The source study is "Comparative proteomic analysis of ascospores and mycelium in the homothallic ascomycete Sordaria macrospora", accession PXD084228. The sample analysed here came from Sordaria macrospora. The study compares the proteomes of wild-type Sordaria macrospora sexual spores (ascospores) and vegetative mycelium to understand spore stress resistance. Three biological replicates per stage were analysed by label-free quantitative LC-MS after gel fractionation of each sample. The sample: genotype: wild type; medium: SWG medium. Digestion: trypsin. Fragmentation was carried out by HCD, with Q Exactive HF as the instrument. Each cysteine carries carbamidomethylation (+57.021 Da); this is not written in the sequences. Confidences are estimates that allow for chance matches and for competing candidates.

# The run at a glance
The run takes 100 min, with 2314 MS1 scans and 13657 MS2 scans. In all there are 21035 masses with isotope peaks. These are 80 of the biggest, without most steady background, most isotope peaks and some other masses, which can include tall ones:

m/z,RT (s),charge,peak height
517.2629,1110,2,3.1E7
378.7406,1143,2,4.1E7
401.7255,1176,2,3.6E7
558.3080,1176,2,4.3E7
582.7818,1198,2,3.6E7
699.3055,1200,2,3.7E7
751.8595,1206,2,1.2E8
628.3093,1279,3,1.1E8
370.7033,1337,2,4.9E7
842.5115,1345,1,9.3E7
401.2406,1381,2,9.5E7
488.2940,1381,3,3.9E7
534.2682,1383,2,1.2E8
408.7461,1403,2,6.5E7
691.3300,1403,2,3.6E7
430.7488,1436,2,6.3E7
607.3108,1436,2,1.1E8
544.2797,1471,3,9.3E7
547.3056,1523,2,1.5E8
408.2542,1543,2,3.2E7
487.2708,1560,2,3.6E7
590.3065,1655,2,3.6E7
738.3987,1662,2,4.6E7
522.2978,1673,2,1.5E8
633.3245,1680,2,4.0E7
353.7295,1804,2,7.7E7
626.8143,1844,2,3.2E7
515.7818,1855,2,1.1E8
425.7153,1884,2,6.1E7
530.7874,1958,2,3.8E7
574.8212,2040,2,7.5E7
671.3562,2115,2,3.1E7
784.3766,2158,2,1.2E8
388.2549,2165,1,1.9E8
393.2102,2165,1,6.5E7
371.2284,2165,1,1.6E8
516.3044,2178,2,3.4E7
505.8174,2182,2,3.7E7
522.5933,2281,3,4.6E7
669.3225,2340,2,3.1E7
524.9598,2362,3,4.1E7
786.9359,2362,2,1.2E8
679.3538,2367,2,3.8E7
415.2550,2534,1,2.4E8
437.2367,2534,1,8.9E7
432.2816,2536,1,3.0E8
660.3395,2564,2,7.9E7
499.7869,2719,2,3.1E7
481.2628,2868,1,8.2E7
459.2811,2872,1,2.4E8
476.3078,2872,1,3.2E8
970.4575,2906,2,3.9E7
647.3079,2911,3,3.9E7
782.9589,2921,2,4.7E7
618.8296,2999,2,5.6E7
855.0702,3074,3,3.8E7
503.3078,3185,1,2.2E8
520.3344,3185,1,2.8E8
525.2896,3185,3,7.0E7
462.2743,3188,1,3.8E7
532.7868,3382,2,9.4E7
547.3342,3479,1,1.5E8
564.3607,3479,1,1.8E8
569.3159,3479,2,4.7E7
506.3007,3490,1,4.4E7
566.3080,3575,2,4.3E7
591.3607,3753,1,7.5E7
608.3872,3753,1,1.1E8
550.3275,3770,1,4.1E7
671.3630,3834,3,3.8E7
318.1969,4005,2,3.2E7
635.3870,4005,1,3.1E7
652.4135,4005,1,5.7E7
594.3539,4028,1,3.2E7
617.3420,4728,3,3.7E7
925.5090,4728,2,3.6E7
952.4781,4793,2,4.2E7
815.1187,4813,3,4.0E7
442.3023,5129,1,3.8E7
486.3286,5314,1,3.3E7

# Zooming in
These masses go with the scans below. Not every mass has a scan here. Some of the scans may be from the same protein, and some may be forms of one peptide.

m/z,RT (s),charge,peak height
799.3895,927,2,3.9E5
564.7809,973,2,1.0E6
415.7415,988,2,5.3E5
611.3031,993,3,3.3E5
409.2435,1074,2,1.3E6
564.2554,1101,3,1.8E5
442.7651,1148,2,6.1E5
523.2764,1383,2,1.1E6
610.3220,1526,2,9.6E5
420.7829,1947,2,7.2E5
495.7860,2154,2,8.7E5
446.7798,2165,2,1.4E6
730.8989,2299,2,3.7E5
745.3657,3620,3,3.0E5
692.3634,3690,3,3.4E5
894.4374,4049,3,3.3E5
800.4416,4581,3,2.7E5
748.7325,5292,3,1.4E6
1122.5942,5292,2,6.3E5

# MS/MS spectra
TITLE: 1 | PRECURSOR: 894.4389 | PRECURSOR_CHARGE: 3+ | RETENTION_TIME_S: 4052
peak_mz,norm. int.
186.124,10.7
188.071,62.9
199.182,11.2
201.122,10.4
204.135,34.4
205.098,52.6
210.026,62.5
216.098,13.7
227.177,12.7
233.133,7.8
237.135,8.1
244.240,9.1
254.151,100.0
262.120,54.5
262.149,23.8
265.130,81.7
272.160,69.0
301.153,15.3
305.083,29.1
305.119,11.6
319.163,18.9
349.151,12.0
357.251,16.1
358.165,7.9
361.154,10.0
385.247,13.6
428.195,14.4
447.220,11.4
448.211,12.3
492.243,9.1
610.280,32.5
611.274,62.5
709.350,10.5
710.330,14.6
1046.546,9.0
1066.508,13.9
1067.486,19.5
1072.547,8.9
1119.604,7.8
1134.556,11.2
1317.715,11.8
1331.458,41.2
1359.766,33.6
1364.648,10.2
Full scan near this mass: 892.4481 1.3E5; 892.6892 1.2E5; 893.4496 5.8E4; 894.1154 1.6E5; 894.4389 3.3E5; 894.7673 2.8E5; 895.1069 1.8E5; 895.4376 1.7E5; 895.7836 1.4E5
Identified fragments: none made
Peptide: no peptide assigned

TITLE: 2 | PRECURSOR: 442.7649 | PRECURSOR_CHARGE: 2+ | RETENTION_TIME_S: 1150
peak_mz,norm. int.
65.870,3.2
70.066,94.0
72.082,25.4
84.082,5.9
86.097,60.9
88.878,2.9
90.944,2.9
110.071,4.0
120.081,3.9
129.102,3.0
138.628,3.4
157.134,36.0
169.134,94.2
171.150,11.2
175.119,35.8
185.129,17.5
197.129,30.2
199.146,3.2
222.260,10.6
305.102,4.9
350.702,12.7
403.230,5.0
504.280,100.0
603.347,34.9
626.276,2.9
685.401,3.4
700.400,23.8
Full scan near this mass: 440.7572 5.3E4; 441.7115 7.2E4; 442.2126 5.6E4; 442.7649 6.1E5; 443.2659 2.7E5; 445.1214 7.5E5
Identified fragments:
y1: 175.119
y3: 403.230
y4: 504.280
y5: 603.347
y6: 700.400
y6++: 350.702
b2: 185.129
a2: 157.134
int PV-CO: 169.134
int PV: 197.129
Imm-P: 70.066
Imm-V: 72.082
Imm-L/I: 86.097
Peptide: LAPVTVER (0.99)
Protein: AB hydrolase-1 domain-containing protein (SMACR_00027, A0A8S8ZHJ3)

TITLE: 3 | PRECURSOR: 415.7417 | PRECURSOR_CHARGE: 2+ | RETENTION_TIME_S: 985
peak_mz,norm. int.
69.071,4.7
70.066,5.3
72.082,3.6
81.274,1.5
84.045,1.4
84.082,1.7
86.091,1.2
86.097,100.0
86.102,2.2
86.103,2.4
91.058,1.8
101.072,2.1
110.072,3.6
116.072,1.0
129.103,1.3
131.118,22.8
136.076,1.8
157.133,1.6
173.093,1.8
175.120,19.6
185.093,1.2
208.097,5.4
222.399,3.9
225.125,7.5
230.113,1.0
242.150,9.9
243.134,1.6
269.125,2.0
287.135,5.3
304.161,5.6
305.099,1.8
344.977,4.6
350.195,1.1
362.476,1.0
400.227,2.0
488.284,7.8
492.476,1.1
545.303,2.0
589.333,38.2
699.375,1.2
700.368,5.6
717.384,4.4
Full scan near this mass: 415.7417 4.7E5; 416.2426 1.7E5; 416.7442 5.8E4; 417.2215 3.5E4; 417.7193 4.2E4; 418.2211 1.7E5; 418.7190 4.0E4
Identified fragments:
y1: 175.120
y2: 304.161
y4: 488.284
y5: 589.333
y6: 717.384
b2: 242.150
y2-NH3: 287.135
y6-H2O: 699.375
y6-NH3: 700.368
y6-H2O++: 350.195
b2-NH3: 225.125
int TA: 173.093
int QT: 230.113
int LE: 243.134
Imm-E-H2O: 84.045
Imm-L/I: 86.097
Imm-Q: 101.072
Peptide: IQTALER (0.99)
Protein: Acetyltransferase component of pyruvate dehydrogenase complex (SMACR_09047, A0A8S8ZK53)

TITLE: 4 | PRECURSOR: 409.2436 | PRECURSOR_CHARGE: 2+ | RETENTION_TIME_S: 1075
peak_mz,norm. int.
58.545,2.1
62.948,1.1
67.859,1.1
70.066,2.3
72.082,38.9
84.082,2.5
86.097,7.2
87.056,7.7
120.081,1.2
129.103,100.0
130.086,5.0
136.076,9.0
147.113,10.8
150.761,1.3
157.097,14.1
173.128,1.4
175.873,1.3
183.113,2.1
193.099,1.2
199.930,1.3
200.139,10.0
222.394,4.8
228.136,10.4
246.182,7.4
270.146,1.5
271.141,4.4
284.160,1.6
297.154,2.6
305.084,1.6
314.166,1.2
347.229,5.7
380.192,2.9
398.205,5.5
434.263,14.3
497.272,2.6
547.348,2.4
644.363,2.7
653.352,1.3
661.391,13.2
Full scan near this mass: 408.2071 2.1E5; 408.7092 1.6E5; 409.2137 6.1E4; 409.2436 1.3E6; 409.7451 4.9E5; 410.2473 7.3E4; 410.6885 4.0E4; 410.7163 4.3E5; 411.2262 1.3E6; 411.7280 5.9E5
Identified fragments:
y1: 147.113
y2: 246.182
y3: 347.229
y4: 434.263
y5: 547.348
y6: 661.391
b2: 157.097
b3: 271.141
y1-NH3: 130.086
y6-NH3: 644.363
a2: 129.103
int NL-CO: 200.139
int NL: 228.136
Imm-V: 72.082
Imm-K-NH3: 84.082
Imm-L/I: 86.097
Imm-N: 87.056
Peptide: GVNLSTVK (0.99)
Protein: Acetyltransferase component of pyruvate dehydrogenase complex (SMACR_09047, A0A8S8ZK53)

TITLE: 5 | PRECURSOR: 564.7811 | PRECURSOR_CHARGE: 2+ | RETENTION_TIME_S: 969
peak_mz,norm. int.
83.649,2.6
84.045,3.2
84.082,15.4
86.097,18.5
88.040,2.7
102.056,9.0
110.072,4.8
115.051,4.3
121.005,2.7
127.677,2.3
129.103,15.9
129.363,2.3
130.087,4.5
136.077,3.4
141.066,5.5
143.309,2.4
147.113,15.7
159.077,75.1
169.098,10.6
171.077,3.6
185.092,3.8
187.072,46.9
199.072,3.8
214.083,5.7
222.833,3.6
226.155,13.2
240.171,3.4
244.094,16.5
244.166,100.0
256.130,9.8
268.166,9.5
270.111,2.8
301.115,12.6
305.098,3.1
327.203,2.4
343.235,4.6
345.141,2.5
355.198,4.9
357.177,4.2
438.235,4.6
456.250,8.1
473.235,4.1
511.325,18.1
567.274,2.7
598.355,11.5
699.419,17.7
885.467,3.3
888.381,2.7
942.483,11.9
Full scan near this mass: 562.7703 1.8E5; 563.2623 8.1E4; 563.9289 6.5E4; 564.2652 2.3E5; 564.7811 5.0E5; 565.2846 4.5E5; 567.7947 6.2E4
Identified fragments:
y1: 147.113
y2: 244.166
y3: 343.235
y5: 511.325
y6: 598.355
y9: 885.467
y10: 942.483
b2: 187.072
b3: 244.094
b4: 301.115
y1-H2O: 129.103
y1-NH3: 130.087
y2-H2O: 226.155
a1: 88.040
a2: 159.077
int GG: 115.051
int PA: 169.098
int SP: 185.092
int SPA: 256.130
int PAV: 268.166
int GGET: 345.141
int SPAV: 355.198
int TSPA: 357.177
Imm-E-H2O: 84.045
Imm-K-NH3: 84.082
Imm-E: 102.056
Peptide: DAGGETSPAVPK (0.99)
Protein: Acetyltransferase component of pyruvate dehydrogenase complex (SMACR_09047, A0A8S8ZK53)

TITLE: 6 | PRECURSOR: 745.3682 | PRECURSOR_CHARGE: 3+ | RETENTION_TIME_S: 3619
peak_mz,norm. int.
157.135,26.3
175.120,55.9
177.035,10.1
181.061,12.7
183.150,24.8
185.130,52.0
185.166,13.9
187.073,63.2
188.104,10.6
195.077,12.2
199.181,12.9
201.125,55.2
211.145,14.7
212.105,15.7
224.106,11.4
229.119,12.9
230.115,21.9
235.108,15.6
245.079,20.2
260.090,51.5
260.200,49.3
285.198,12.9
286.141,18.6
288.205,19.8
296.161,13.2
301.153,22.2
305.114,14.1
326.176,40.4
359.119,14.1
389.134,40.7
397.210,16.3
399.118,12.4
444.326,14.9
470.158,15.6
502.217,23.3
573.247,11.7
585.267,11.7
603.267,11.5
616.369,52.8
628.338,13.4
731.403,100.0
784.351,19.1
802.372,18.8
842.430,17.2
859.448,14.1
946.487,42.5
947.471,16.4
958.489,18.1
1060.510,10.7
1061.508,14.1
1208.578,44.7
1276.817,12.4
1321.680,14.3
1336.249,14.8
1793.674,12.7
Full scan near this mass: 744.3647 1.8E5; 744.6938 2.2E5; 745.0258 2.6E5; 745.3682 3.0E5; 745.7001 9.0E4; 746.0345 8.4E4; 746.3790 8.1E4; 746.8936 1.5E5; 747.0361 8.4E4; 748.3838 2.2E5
Identified fragments:
y2: 260.200
y4: 444.326
y6: 616.369
y7: 731.403
y8: 859.448
y9: 946.487
y10: 1060.510
b3: 260.090
b4: 389.134
b5: 502.217
b6: 603.267
b8: 802.372
y8-NH3: 842.430
b6-H2O: 585.267
b8-H2O: 784.351
int TQA: 301.153
y10 13C: 1061.508
Peptide: SGDELTQALADANSQN(+0.98)GDAILK as its M+2 isotope (0.90)
Protein: Uncharacterized protein (SMACR_05372, A0A8S8ZPP8)

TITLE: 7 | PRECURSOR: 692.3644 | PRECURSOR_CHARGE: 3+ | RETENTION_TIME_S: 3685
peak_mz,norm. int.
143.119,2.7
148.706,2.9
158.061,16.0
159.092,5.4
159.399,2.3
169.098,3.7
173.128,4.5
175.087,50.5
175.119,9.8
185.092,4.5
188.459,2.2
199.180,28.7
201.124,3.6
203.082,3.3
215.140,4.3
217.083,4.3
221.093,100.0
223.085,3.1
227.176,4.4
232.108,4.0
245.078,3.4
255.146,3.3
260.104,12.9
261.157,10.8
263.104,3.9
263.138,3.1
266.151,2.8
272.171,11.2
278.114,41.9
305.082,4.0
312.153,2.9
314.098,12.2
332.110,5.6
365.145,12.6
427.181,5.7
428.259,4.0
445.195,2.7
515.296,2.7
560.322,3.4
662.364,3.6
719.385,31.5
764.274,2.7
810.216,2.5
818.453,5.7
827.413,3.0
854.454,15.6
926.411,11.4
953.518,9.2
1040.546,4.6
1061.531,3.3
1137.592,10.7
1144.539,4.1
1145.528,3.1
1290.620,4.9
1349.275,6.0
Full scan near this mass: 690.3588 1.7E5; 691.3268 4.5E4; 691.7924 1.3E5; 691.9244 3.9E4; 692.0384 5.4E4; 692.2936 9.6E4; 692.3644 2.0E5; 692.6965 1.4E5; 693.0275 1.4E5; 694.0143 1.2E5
Identified fragments:
y1: 175.119
y2: 272.171
y4: 428.259
y5: 515.296
y6: 662.364
y7: 719.385
y8: 818.453
b11: 1144.539
y2-NH3: 255.146
b4-H2O++: 175.087
Peptide: AHASTLDTEFALVGFSGVPR (0.90)
Protein: Uncharacterized protein (SMACR_05372, A0A8S8ZPP8)

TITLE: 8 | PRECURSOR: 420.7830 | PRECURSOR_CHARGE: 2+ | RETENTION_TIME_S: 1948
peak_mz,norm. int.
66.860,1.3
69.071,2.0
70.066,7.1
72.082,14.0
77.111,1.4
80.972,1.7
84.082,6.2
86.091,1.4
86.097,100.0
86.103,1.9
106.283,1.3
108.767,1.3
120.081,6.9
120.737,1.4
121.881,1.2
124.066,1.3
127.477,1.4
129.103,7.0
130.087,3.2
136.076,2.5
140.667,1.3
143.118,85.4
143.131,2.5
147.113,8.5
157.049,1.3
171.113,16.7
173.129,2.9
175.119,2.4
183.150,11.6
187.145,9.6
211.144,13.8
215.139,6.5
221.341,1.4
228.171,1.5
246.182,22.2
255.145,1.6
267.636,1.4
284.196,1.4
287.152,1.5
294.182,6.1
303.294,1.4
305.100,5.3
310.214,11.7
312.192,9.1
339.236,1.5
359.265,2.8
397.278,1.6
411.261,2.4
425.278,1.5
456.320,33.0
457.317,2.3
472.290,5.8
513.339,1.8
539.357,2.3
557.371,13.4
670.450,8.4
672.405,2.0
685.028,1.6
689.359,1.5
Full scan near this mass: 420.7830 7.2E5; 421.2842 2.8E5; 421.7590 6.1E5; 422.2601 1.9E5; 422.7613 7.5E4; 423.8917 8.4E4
Identified fragments:
y1: 147.113
y2: 246.182
y3: 359.265
y4: 456.320
y5: 557.371
y6: 670.450
b2: 171.113
b3: 284.196
y1-H2O: 129.103
y1-NH3: 130.087
y2-H2O: 228.171
y5-H2O: 539.357
a2: 143.118
int PI-CO: 183.150
int IT-CO: 187.145
int PI: 211.144
int IT: 215.139
int ITP-H2O: 294.182
int PIV: 310.214
int ITP: 312.192
int TPIV: 411.261
int LITP: 425.278
Imm-P: 70.066
Imm-V: 72.082
Imm-K-NH3: 84.082
Imm-L/I: 86.097
Peptide: GLITPIVK (0.99)
Protein: Acetyltransferase component of pyruvate dehydrogenase complex (SMACR_09047, A0A8S8ZK53)

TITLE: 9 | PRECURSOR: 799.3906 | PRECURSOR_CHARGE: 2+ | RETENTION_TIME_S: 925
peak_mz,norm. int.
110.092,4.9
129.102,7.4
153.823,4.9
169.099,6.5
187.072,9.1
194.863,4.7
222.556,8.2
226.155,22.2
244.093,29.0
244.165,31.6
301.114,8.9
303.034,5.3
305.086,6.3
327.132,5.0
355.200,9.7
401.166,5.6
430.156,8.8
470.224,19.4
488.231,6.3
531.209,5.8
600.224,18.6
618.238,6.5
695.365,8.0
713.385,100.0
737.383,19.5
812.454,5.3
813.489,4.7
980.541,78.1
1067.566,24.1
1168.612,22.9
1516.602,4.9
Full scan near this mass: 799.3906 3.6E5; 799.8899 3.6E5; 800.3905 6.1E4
Compared with scan 5, this peptide measures about 469.22 Da heavier. The peaks in common include that scan's b2, b3, b4 and y2. Moved by the same mass: that scan's y3 to 812.454 (y7 here), y5 to 980.541 (y9 here), y6 to 1067.566 (y10 here).
Identified fragments:
y2: 244.165
y4: 488.231
y6: 713.385
y7: 812.454
y9: 980.541
y10: 1067.566
y11: 1168.612
b2: 187.072
b3: 244.093
b4: 301.114
b5: 430.156
b6: 531.209
b7: 618.238
y1-H2O: 129.102
y2-H2O: 226.155
y3-H2O: 355.200
y4-H2O: 470.224
y6-H2O: 695.365
b7-H2O: 600.224
Peptide: DAGGETSPAVPKDEPK (0.99)
Protein: Acetyltransferase component of pyruvate dehydrogenase complex (SMACR_09047, A0A8S8ZK53)

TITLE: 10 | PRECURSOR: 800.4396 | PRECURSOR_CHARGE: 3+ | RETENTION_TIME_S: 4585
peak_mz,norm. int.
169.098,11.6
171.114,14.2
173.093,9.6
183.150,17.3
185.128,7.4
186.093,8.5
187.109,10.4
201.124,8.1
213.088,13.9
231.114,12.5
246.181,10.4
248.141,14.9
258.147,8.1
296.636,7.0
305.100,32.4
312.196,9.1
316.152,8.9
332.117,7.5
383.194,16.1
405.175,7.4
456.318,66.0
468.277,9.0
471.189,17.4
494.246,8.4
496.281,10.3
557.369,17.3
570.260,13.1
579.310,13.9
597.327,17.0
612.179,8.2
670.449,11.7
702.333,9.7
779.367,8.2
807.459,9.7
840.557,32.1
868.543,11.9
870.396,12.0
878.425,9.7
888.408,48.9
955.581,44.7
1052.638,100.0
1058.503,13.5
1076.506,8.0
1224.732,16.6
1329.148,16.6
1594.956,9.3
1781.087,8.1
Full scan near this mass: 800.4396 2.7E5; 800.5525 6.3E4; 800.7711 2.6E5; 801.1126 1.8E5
Compared with scan 8, the neutral mass is about 1558.75 Da heavier. Shared peaks include scan 8's y2, y4, y5 and y6.
Identified fragments:
y2: 246.181
y4: 456.318
y5: 557.369
y6: 670.449
y8: 840.557
y9: 955.581
y10: 1052.638
y12: 1224.732
b3: 405.175
b8-H2O: 888.408
b10-H2O: 1058.503
a2: 248.141
int VS-H2O: 169.098
int VA: 171.114
int AT: 173.093
int VS: 187.109
int TV: 201.124
int PN(+0.98): 213.088
int SVA: 258.147
int TVD: 316.152
int PN(+0.98)GL: 383.194
int PN(+0.98)GLI: 496.281
int PN(+0.98)GLIT: 597.327
Peptide: QFETVDVSVAVATPN(+0.98)GLITPIVK (0.90)
Protein: Acetyltransferase component of pyruvate dehydrogenase complex (SMACR_09047, A0A8S8ZK53)

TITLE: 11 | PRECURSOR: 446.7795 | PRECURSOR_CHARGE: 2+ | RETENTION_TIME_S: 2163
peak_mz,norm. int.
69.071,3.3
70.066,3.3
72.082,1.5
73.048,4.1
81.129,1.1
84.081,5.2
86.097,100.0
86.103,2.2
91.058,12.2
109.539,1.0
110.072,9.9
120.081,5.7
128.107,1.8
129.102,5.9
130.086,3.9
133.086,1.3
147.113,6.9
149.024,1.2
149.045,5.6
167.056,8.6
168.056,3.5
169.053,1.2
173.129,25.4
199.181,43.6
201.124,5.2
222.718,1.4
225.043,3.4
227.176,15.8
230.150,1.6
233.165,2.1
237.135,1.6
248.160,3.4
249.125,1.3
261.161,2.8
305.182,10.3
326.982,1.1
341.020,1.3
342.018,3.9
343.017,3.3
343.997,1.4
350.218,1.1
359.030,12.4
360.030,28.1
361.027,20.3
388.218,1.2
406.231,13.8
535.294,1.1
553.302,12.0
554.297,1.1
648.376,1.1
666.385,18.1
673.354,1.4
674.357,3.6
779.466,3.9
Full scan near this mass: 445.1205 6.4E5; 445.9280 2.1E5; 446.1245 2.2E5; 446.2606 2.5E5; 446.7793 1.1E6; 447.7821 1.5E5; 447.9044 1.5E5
Identified fragments:
y1: 147.113
y2: 248.160
y3: 305.182
y4: 406.231
y5: 553.302
y6: 666.385
y7: 779.466
b2: 227.176
y1-H2O: 129.102
y1-NH3: 130.086
y2-H2O: 230.150
y4-H2O: 388.218
y5-H2O: 535.294
y6-H2O: 648.376
a2: 199.181
int IF-CO: 233.165
int FT: 249.125
int IF: 261.161
Imm-K-NH3: 84.081
Imm-L/I: 86.097
Imm-F: 120.081
Peptide: ILIFTGTK (0.99)
Protein: RNA helicase (SMACR_02116, A0A8S8ZMQ4)

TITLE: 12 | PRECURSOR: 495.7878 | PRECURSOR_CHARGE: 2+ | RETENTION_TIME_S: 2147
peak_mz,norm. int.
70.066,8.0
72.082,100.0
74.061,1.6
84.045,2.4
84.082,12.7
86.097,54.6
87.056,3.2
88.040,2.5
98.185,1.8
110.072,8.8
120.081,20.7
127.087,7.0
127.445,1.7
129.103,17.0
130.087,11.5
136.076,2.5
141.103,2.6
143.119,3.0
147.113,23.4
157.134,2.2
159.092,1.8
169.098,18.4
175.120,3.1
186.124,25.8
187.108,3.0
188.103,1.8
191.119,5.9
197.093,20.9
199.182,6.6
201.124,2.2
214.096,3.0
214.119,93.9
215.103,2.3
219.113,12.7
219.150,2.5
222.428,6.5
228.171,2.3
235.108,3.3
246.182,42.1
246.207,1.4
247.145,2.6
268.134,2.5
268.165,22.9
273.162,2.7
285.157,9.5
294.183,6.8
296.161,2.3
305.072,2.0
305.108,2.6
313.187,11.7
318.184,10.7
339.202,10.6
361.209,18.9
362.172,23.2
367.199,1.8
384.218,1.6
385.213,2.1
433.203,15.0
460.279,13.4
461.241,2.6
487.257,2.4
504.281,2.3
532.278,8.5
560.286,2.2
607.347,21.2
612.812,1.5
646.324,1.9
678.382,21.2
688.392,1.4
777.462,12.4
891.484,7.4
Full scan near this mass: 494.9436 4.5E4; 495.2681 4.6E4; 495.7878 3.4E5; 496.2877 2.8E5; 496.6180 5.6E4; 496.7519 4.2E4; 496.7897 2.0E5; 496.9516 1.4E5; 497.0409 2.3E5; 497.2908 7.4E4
Identified fragments:
y1: 147.113
y2: 246.182
y3: 361.209
y4: 460.279
y5: 607.347
y6: 678.382
b2: 214.119
b3: 313.187
y1-H2O: 129.103
y1-NH3: 130.087
y2-H2O: 228.171
b2-NH3: 197.093
b3-NH3: 296.161
b4-NH3: 367.199
a2: 186.124
int VD-CO: 187.108
int AF-CO: 191.119
int VD: 215.103
int AF: 219.113
int FV-CO: 219.150
int FV: 247.145
int NVA: 285.157
int VAF: 318.184
int FVD: 362.172
int FVDV: 461.241
Imm-V: 72.082
Imm-K-NH3: 84.082
Imm-N: 87.056
Imm-D: 88.040
Imm-F: 120.081
Peptide: VNVAFVDVK (0.99)
Protein: Uncharacterized protein (SMACR_05372, A0A8S8ZPP8)

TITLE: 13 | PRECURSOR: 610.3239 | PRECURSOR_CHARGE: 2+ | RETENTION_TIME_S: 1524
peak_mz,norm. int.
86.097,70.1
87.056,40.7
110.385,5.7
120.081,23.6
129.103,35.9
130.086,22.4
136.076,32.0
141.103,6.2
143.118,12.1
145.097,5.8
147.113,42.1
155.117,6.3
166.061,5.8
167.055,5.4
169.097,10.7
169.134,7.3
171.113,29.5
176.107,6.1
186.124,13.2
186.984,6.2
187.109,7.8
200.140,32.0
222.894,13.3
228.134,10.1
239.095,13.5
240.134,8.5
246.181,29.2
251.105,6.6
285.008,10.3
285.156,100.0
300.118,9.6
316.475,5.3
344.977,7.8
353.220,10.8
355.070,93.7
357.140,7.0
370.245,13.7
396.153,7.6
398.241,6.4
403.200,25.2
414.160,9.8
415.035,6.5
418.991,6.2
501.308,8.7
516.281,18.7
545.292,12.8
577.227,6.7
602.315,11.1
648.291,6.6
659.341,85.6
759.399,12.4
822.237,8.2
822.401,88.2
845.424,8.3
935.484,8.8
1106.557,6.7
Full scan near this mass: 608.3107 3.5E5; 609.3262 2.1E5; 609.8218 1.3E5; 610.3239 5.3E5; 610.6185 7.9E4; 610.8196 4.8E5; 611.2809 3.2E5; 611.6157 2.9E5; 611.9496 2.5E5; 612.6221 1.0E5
Identified fragments:
y1: 147.113
y2: 246.181
y5: 545.292
y6: 602.315
y7: 659.341
y8: 822.401
y9: 935.484
y11: 1106.557
b2: 171.113
b3: 285.156
b4: 398.241
y1-H2O: 129.103
y1-NH3: 130.086
a2: 143.118
a4: 370.245
int NL-CO: 200.140
int NL: 228.134
int PSD: 300.118
int GPSD: 357.140
Imm-L/I: 86.097
Imm-N: 87.056
Imm-Y: 136.076
Peptide: LGNLYGGPSDVK (0.99)
Protein: cAMP-dependent protein kinase (SMACR_07080, A0A8S8ZHK5)

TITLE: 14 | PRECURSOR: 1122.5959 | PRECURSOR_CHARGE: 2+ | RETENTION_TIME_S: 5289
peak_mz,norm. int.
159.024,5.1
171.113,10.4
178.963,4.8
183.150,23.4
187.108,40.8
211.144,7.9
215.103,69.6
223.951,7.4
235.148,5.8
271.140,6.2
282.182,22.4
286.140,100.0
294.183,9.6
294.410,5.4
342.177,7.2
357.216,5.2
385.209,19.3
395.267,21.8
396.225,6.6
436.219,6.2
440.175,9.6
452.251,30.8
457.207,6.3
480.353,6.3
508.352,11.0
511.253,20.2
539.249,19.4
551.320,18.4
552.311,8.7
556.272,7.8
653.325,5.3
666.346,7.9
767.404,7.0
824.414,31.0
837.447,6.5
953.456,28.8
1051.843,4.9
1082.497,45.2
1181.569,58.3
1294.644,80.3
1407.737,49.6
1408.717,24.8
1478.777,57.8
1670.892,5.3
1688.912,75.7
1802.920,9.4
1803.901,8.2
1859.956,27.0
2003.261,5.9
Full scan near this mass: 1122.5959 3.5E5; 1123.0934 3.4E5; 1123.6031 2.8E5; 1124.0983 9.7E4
Identified fragments:
y2: 294.183
y4: 452.251
y5: 551.320
y6: 666.346
y8: 824.414
y9: 953.456
y10: 1082.497
y11: 1181.569
y12: 1294.644
y13: 1407.737
y14: 1478.777
y16: 1688.912
y18: 1859.956
b2: 215.103
b3: 286.140
b4: 385.209
b6: 556.272
b7: 653.325
b9: 837.447
y16-H2O: 1670.892
b6-NH3: 539.249
a2: 187.108
a4: 357.216
int VA: 171.113
int PI-CO: 183.150
int PI: 211.144
int VGN: 271.140
int PIA: 282.182
int AVGN: 342.177
int PIAI: 395.267
int NPIA: 396.225
int PIAIL: 508.352
Peptide: DVAVGNPIAILVEEGTDVSAFK (0.99)
Protein: Acetyltransferase component of pyruvate dehydrogenase complex (SMACR_09047, A0A8S8ZK53)

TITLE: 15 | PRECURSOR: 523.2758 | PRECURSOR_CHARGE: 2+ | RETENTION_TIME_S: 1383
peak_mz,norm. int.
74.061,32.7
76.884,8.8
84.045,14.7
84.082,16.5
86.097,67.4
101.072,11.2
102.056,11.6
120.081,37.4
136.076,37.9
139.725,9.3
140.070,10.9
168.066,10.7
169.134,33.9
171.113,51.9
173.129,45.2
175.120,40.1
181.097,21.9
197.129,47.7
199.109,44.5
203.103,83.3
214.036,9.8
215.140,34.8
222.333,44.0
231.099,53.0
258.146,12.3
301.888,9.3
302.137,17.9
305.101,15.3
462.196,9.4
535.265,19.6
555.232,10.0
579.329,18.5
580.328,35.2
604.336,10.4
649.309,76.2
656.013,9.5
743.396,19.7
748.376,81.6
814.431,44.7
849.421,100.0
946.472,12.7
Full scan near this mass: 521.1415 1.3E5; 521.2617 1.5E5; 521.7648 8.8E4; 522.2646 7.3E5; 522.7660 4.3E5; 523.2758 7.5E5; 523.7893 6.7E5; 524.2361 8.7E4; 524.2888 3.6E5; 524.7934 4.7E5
Identified fragments:
y1: 175.120
y4: 535.265
y5: 649.309
y6: 748.376
y7: 849.421
y8: 946.472
b2: 197.129
a2: 169.134
Imm-T: 74.061
Peptide: VPTVNSSWR (0.99)
Protein: Acetyltransferase component of pyruvate dehydrogenase complex (SMACR_09047, A0A8S8ZK53)

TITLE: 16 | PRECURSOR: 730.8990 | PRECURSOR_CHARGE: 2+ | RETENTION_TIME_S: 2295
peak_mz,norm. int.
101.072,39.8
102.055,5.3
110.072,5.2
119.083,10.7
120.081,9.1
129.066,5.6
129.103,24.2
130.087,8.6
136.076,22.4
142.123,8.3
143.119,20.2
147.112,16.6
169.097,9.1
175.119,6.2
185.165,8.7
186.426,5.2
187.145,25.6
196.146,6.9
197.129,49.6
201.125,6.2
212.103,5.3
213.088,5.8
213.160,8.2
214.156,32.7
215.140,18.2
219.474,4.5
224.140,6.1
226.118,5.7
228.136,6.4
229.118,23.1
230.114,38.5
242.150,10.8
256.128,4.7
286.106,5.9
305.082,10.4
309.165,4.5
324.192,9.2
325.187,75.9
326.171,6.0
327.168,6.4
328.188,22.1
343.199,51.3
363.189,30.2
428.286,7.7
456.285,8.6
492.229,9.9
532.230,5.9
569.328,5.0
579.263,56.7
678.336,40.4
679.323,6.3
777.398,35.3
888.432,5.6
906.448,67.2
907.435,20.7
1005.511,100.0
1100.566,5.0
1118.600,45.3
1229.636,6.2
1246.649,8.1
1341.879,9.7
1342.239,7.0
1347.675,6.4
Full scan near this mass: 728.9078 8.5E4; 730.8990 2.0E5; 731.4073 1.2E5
Identified fragments:
y1: 147.112
y3: 363.189
y4: 492.229
y5: 579.263
y6: 678.336
y7: 777.398
y8: 906.448
y9: 1005.511
y10: 1118.600
y11: 1246.649
y12: 1347.675
b2: 215.140
b3: 343.199
b4: 456.285
y1-H2O: 129.103
y1-NH3: 130.087
y8-H2O: 888.432
y10-H2O: 1100.566
y11-NH3: 1229.636
b2-H2O: 197.129
b3-H2O: 325.187
b3-NH3: 326.171
a2: 187.145
a4: 428.286
int IV-CO: 185.165
int VE-CO: 201.125
int TQ-H2O: 212.103
int IV: 213.160
int QI-CO: 214.156
int VE: 229.118
int TQ: 230.114
int QI: 242.150
int VEV: 328.188
Imm-Q: 101.072
Imm-E: 102.055
Peptide: ITQIVEVVSESEK (0.99)
Protein: RNA helicase (SMACR_02116, A0A8S8ZMQ4)

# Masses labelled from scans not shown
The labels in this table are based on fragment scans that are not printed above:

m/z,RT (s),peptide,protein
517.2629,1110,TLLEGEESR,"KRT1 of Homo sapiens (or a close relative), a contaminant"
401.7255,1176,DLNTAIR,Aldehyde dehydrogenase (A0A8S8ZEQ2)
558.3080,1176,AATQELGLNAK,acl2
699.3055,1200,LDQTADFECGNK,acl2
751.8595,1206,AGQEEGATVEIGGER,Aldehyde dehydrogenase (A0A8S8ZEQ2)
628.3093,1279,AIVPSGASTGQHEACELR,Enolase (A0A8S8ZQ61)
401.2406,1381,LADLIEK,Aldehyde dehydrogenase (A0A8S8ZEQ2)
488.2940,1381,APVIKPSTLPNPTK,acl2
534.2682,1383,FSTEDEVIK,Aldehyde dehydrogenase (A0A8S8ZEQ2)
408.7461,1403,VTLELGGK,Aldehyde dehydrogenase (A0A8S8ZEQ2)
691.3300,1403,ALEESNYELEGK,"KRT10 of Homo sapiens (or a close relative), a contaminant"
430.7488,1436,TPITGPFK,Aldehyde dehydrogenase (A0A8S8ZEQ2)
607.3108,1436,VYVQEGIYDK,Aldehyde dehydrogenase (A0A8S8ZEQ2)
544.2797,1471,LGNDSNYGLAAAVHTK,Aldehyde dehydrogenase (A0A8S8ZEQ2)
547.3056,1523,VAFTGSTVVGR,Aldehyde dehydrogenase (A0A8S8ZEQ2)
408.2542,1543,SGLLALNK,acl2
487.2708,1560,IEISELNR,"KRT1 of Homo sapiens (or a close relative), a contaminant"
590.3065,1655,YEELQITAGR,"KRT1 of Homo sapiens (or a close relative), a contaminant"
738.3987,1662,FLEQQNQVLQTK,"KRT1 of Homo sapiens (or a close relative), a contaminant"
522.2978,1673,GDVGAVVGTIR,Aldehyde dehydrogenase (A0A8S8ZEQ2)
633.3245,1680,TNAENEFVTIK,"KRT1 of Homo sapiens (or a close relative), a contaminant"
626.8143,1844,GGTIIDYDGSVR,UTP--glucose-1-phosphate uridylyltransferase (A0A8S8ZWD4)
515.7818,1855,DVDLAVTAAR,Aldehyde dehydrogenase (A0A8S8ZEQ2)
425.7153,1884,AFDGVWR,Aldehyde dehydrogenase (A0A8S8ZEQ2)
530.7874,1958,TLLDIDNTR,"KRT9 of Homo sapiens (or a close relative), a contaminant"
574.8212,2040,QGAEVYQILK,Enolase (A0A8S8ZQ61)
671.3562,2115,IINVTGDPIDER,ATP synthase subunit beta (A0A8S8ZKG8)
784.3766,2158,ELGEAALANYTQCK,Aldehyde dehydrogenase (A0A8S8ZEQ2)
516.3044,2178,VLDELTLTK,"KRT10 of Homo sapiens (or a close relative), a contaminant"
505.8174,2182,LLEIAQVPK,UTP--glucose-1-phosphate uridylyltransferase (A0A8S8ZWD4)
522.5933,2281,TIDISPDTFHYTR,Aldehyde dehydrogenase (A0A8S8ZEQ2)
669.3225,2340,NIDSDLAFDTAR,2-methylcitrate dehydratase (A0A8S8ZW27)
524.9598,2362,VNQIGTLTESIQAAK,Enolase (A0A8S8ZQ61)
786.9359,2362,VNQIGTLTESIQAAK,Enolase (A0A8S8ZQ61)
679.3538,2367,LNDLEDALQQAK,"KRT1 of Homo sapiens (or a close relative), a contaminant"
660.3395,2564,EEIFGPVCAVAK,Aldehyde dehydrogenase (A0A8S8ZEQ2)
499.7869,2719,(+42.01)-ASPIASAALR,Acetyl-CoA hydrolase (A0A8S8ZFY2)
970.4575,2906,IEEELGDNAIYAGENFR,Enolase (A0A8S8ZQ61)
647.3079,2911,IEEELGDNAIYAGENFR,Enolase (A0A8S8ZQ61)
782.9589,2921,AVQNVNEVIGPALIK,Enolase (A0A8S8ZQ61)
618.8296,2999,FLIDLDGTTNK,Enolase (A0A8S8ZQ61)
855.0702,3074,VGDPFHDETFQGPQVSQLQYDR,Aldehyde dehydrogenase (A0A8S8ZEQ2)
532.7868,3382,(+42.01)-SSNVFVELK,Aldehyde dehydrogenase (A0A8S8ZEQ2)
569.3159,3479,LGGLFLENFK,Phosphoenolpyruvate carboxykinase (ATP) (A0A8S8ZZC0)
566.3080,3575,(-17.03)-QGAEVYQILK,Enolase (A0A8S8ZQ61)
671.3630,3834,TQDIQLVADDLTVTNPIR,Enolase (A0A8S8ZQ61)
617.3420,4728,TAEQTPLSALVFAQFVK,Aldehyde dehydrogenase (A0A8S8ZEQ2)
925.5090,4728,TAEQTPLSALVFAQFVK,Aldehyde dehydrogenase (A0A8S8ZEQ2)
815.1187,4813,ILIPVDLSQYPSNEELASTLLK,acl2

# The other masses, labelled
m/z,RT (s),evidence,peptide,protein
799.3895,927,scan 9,DAGGETSPAVPKDEPK,Acetyltransferase component of pyruvate dehydrogenase complex (A0A8S8ZK53)
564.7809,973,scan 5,DAGGETSPAVPK,Acetyltransferase component of pyruvate dehydrogenase complex (A0A8S8ZK53)
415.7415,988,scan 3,IQTALER,Acetyltransferase component of pyruvate dehydrogenase complex (A0A8S8ZK53)
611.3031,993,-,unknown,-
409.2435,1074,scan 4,GVNLSTVK,Acetyltransferase component of pyruvate dehydrogenase complex (A0A8S8ZK53)
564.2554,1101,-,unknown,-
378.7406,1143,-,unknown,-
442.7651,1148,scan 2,LAPVTVER,AB hydrolase-1 domain-containing protein (A0A8S8ZHJ3)
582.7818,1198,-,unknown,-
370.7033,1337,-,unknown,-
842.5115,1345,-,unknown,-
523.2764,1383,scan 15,VPTVNSSWR,Acetyltransferase component of pyruvate dehydrogenase complex (A0A8S8ZK53)
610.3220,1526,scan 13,LGNLYGGPSDVK,cAMP-dependent protein kinase (A0A8S8ZHK5)
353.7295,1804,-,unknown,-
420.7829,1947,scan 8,GLITPIVK,Acetyltransferase component of pyruvate dehydrogenase complex (A0A8S8ZK53)
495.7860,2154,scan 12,VNVAFVDVK,Uncharacterized protein (A0A8S8ZPP8)
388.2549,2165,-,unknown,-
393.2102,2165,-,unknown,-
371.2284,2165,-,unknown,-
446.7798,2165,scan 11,ILIFTGTK,RNA helicase (A0A8S8ZMQ4)
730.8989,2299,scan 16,ITQIVEVVSESEK,RNA helicase (A0A8S8ZMQ4)
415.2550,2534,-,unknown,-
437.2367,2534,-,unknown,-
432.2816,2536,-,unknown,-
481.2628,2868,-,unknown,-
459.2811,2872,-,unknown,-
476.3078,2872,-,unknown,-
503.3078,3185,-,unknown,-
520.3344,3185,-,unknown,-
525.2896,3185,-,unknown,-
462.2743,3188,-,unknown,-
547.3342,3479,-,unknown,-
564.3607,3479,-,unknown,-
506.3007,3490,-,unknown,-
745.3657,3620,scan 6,SGDELTQALADANSQN(+0.98)GDAILK as its M+2 isotope,Uncharacterized protein (A0A8S8ZPP8)
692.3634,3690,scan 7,AHASTLDTEFALVGFSGVPR,Uncharacterized protein (A0A8S8ZPP8)
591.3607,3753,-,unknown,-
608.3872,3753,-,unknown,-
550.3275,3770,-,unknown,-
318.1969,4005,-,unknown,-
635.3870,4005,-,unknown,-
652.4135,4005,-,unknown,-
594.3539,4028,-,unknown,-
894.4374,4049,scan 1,unknown,-
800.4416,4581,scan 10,QFETVDVSVAVATPN(+0.98)GLITPIVK,Acetyltransferase component of pyruvate dehydrogenase complex (A0A8S8ZK53)
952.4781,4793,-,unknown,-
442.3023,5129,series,"likely an ethoxylated polymer, in a series 44.026 Da apart in neutral mass",-
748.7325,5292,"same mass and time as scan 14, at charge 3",DVAVGNPIAILVEEGTDVSAFK,Acetyltransferase component of pyruvate dehydrogenase complex (A0A8S8ZK53)
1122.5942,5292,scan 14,DVAVGNPIAILVEEGTDVSAFK,Acetyltransferase component of pyruvate dehydrogenase complex (A0A8S8ZK53)
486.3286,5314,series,"likely an ethoxylated polymer, in a series 44.026 Da apart in neutral mass",-

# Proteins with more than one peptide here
- Scans 3, 4, 5, 8, 9, 10, 14 and 15: 8 peptides of Acetyltransferase component of pyruvate dehydrogenase complex (SMACR_09047, A0A8S8ZK53). These scans cover residues 99-120, 126-141, 168-174, 190-197, 300-308 and 314-336 of its 460 residues.
- Scans 6, 7 and 12: 3 peptides of Uncharacterized protein (SMACR_05372, A0A8S8ZPP8). These scans cover residues 109-128, 134-155 and 170-178 of its 448 residues.
- Scans 11 and 16: 2 peptides of RNA helicase (SMACR_02116, A0A8S8ZMQ4). These scans cover residues 280-292 and 313-320 of its 476 residues.